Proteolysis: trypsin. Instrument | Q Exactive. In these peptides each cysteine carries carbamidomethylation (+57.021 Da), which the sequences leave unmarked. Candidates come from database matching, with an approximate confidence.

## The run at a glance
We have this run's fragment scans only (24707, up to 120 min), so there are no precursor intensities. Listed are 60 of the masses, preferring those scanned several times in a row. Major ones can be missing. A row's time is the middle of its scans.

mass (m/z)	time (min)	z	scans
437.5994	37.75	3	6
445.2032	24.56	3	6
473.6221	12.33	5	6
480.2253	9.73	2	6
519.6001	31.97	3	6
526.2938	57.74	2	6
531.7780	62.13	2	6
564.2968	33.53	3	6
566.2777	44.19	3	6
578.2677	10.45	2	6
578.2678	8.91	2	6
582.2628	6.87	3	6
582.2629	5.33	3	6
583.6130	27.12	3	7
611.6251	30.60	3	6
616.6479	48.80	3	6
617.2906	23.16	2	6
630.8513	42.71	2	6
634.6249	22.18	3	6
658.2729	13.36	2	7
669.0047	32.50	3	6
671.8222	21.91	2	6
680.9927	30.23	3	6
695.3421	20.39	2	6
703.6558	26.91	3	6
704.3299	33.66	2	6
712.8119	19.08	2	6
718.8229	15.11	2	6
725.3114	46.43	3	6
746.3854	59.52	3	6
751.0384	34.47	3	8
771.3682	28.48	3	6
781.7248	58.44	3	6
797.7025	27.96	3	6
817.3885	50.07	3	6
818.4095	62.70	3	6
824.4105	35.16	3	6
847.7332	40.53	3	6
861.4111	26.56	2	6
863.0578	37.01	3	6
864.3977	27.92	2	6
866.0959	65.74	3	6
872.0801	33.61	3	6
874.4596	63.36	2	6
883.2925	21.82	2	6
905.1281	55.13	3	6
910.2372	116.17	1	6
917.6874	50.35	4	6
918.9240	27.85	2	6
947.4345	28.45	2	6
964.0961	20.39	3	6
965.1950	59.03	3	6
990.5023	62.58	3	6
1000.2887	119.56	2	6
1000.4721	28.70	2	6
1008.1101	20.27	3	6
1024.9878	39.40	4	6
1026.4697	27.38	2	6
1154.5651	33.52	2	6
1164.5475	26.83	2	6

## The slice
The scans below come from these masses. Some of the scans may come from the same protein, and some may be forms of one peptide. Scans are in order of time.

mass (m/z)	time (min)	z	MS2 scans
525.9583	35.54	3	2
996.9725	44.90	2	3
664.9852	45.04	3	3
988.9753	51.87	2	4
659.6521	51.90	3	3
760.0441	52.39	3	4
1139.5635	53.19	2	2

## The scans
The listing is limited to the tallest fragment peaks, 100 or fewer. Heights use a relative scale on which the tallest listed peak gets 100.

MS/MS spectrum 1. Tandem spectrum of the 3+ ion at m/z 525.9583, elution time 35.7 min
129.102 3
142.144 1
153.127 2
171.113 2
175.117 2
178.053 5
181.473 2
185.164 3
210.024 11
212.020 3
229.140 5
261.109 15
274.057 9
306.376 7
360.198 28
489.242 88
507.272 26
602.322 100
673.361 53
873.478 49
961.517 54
Peak annotations: 175.117: y1 +R, 360.198: y4 +AGG, 489.242: y5 +E, 602.322: y6 +L, 673.361: y7 +A, 873.478: y9 +SI, 171.113: b2 +AV, 507.272: b5 +AHQ
Best match: AVAHQPVSIALEAGGR
Conf.: confident
Close rivals: none close

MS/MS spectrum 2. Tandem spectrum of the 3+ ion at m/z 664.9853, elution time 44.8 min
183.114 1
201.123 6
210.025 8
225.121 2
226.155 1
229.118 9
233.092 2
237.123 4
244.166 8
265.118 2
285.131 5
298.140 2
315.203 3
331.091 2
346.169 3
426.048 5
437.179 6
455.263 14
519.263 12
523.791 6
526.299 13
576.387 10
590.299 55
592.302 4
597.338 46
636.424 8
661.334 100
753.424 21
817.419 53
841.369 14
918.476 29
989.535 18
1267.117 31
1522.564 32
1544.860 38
Peak annotations: 244.166: y2 +PK, 315.203: y3 +A, 519.263: y5 +GM[+15.9949], 590.299: y6 +A, 661.334: y7 +A, 817.419: y9 +GV, 918.476: y10 +T, 229.118: b2 +VE, 841.369: b8, 226.155: y2-H2O, 455.263: y5-CH4SO, 526.299: y6-CH4SO, 597.338: y7-CH4SO, 753.424: y9-CH4SO, 298.140: b3-H2O, 201.123: a2
Best match: VESASYFGYATGVAAGM[+15.9949]APK
Conf.: fairly confident
Close rivals: none close

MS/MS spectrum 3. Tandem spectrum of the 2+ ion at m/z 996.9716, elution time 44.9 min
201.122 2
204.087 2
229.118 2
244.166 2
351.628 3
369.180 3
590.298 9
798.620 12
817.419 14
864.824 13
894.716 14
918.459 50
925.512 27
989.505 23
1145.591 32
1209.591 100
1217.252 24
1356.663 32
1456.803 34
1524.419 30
Same neutral mass as scan 2, at another charge and at about the same time. Shared peaks include scan 2's b2, y2, y6, y9 and y10.
Peak annotations: 244.166: y2 +PK, 590.298: y6, 817.419: y9 +GVA, 918.459: y10 +T, 989.505: y11 +A, 1209.591: y13 +GY, 1356.663: y14 +F, 229.118: b2 +VE, 925.512: y11-CH4SO, 1145.591: y13-CH4SO, 369.180: b4-H2O, 201.122: a2
Best match: VESASYFGYATGVAAGM[+15.9949]APK
Conf.: fairly confident
Close rivals: none close

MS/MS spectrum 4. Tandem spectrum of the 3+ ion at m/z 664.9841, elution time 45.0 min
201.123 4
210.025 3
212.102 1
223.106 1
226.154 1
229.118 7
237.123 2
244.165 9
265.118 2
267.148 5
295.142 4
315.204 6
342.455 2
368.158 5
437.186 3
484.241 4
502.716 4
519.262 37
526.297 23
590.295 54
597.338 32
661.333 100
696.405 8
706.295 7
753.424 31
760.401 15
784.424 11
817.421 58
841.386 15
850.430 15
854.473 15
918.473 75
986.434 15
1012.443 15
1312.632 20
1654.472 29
Same neutral mass as scan 3, at another charge and at about the same time. Recurring here: that scan's b2, y2, y6, y9 and y10.
Peak annotations: 244.165: y2 +PK, 315.204: y3 +A, 519.262: y5 +GM[+15.9949], 590.295: y6 +A, 661.333: y7 +A, 760.401: y8 +V, 817.421: y9 +G, 918.473: y10 +T, 229.118: b2 +VE, 226.154: y2-H2O, 223.106: y4-NH3++, 526.297: y6-CH4SO, 597.338: y7-CH4SO, 696.405: y8-CH4SO, 753.424: y9-CH4SO, 854.473: y10-CH4SO, 986.434: b9-H2O, 201.123: a2, 368.158: YFG internal
Best match: VESASYFGYATGVAAGM[+15.9949]APK
Conf.: confident
Close rivals: none close

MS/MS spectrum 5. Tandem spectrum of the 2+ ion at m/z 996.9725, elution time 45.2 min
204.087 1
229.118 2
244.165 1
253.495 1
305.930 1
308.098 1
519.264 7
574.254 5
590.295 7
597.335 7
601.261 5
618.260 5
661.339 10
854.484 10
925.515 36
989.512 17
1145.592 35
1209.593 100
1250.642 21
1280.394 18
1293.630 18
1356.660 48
The same neutral mass as scan 4, in a different charge state and at about the same time. The peaks in common include scan 4's b2, y2, y5, y6 and y7.
Peak annotations: 244.165: y2 +PK, 519.264: y5 +GM[+15.9949]A, 590.295: y6 +A, 661.339: y7 +A, 989.512: y11, 1209.593: y13 +GY, 1356.660: y14 +F, 229.118: b2 +VE, 597.335: y7-CH4SO, 925.515: y11-CH4SO, 1145.592: y13-CH4SO
Best match: VESASYFGYATGVAAGM[+15.9949]APK
Conf.: fairly confident
Close rivals: none close

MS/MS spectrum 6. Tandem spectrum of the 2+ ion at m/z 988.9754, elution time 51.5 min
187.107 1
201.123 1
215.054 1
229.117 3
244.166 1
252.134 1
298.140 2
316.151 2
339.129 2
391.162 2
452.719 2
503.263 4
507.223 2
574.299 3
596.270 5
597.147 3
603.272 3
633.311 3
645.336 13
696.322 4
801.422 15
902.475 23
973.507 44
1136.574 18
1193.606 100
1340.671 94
Against scan 3, this peptide measures about 15.99 Da lighter. Recurring here: scan 3's b2 and y2. Moved by the same mass: scan 3's y6 to 574.299, y9 to 801.422, y10 to 902.475, y11 to 973.507, y13 to 1193.606.
Peak annotations: 244.166: y2 +PK, 503.263: y5 +GMA, 574.299: y6 +A, 645.336: y7 +A, 801.422: y9 +GV, 902.475: y10 +T, 973.507: y11 +A, 1136.574: y12 +Y, 1193.606: y13 +G, 1340.671: y14 +F, 229.117: b2 +VE, 316.151: b3 +S, 298.140: b3-H2O, 201.123: a2
Best match: VESASYFGYATGVAAGMAPK
Conf.: confident
Close rivals: none close

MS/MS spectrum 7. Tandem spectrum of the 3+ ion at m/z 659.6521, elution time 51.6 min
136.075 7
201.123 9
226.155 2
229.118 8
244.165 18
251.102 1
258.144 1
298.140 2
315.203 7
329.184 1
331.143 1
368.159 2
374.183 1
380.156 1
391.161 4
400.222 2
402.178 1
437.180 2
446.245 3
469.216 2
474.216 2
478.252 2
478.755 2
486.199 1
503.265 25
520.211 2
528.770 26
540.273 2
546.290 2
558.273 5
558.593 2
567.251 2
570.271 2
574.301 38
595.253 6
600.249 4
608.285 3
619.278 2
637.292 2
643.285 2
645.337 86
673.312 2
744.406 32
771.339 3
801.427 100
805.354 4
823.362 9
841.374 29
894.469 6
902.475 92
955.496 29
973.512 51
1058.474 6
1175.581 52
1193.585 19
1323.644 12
The same neutral mass as scan 6, in a different charge state and at about the same time. Shared peaks include that scan's b2, y2, y5, y6, y7, y9, y10 and y11.
Peak annotations: 244.165: y2 +PK, 315.203: y3 +A, 446.245: y4 +M, 503.265: y5 +G, 574.301: y6 +A, 645.337: y7 +A, 744.406: y8 +V, 801.427: y9 +G, 902.475: y10 +T, 973.512: y11 +A, 229.118: b2 +VE, 474.216: b5 +SAS, 841.374: b8 +YFG, 226.155: y2-H2O, 955.496: y11-H2O, 478.252: y11-H2O++, 1175.581: y13-H2O, 1323.644: y14-NH3, 298.140: b3-H2O, 619.278: b6-H2O, 823.362: b8-H2O, 201.123: a2, 251.102: SY internal, 258.144: TGV internal, 329.184: ATGV internal, 331.143: AAGM internal, 368.159: YFG internal, 136.075: immonium Y
Best match: VESASYFGYATGVAAGMAPK
Conf.: confident
Close rivals: none close

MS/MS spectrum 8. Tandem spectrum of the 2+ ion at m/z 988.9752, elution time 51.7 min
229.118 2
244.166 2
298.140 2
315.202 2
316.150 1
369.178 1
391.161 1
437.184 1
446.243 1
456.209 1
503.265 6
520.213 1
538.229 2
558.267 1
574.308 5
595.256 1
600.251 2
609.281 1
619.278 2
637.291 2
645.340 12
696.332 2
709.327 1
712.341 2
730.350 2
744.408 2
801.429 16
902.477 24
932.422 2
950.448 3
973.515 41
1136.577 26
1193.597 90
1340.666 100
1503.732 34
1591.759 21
Same precursor as scan 6 and at about the same time. The peaks in common include scan 6's y5, y7, y9, y10, y11, y12, y13 and y14.
Peak annotations: 244.166: y2 +PK, 315.202: y3 +A, 446.243: y4 +M, 503.265: y5 +G, 645.340: y7 +AA, 744.408: y8 +V, 801.429: y9 +G, 902.477: y10 +T, 973.515: y11 +A, 1136.577: y12 +Y, 1193.597: y13 +G, 1340.666: y14 +F, 1503.732: y15 +Y, 229.118: b2 +VE, 316.150: b3 +S, 298.140: b3-H2O, 369.178: b4-H2O, 456.209: b5-H2O, 619.278: b6-H2O
Best match: VESASYFGYATGVAAGMAPK
Conf.: confident
Close rivals: none close

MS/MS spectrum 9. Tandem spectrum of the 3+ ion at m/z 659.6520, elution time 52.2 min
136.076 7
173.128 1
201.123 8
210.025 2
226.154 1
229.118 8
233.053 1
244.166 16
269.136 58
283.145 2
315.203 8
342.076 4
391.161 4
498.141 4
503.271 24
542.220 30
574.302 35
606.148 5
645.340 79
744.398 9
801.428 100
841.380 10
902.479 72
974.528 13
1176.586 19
Same precursor as scan 7. Shared peaks include that scan's b2, b8, y2, y3, y6, y7, y9 and y10.
Peak annotations: 244.166: y2 +PK, 315.203: y3 +A, 574.302: y6 +AGM, 645.340: y7 +A, 801.428: y9 +GV, 902.479: y10 +T, 229.118: b2 +VE, 841.380: b8, 226.154: y2-H2O, 201.123: a2, 136.076: immonium Y
Best match: VESASYFGYATGVAAGMAPK
Conf.: confident
Close rivals: none close

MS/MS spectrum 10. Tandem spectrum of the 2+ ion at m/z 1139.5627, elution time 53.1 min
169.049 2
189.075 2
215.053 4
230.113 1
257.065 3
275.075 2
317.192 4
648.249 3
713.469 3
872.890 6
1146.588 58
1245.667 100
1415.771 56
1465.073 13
Peak annotations: 317.192: y3 +AAR, 713.469: y7, 1146.588: y11, 1245.667: y12 +V, 1415.771: y14 +GI, 230.113: b2 +TQ
Best match: TQVESSCAGIVSCADILAVAAR
Conf.: fairly confident
Close rivals: none close

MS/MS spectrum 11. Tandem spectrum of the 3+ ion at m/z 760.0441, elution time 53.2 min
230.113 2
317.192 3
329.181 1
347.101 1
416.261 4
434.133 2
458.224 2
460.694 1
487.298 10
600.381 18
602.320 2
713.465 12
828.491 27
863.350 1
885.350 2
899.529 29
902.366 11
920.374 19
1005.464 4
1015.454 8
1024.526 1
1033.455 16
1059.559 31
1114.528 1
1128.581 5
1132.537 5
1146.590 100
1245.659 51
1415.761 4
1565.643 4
The same neutral mass as scan 10, in a different charge state and at about the same time. Shared peaks include that scan's b2, y3, y7, y11, y12 and y14.
Peak annotations: 317.192: y3 +AAR, 416.261: y4 +V, 487.298: y5 +A, 600.381: y6 +L, 713.465: y7 +I, 828.491: y8 +D, 899.529: y9 +A, 1059.559: y10 +C, 1146.590: y11 +S, 1245.659: y12 +V, 1415.761: y14 +GI, 230.113: b2 +TQ, 329.181: b3 +V, 458.224: b4 +E, 863.350: b8, 920.374: b9 +G, 1033.455: b10 +I, 1132.537: b11 +V, 1565.643: b15, 1128.581: y11-H2O, 902.366: b9-H2O, 1015.454: b10-H2O, 1005.464: a10, 347.101: CAD internal, 434.133: SCAD internal
Best match: TQVESSCAGIVSCADILAVAAR
Conf.: confident
Close rivals: none close

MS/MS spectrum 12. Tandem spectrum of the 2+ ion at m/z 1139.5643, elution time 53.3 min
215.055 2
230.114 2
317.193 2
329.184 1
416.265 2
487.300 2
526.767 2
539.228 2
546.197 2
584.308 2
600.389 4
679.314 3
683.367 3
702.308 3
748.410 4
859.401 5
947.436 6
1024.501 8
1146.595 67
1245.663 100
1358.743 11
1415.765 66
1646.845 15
Same precursor as scan 10 and at about the same time. Shared peaks include scan 10's b2, y3, y11, y12 and y14.
Peak annotations: 317.193: y3 +AAR, 416.265: y4 +V, 487.300: y5 +A, 600.389: y6 +L, 1146.595: y11, 1245.663: y12 +V, 1358.743: y13 +I, 1415.765: y14 +G, 1646.845: y16 +CA, 230.114: b2 +TQ, 329.184: b3 +V
Best match: TQVESSCAGIVSCADILAVAAR
Conf.: confident
Close rivals: none close

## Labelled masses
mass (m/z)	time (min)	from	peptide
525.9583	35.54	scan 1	AVAHQPVSIALEAGGR
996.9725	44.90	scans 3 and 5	VESASYFGYATGVAAGM[+15.9949]APK
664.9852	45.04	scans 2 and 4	VESASYFGYATGVAAGM[+15.9949]APK
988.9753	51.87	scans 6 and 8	VESASYFGYATGVAAGMAPK
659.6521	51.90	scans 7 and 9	VESASYFGYATGVAAGMAPK
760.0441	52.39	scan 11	TQVESSCAGIVSCADILAVAAR
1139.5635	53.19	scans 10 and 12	TQVESSCAGIVSCADILAVAAR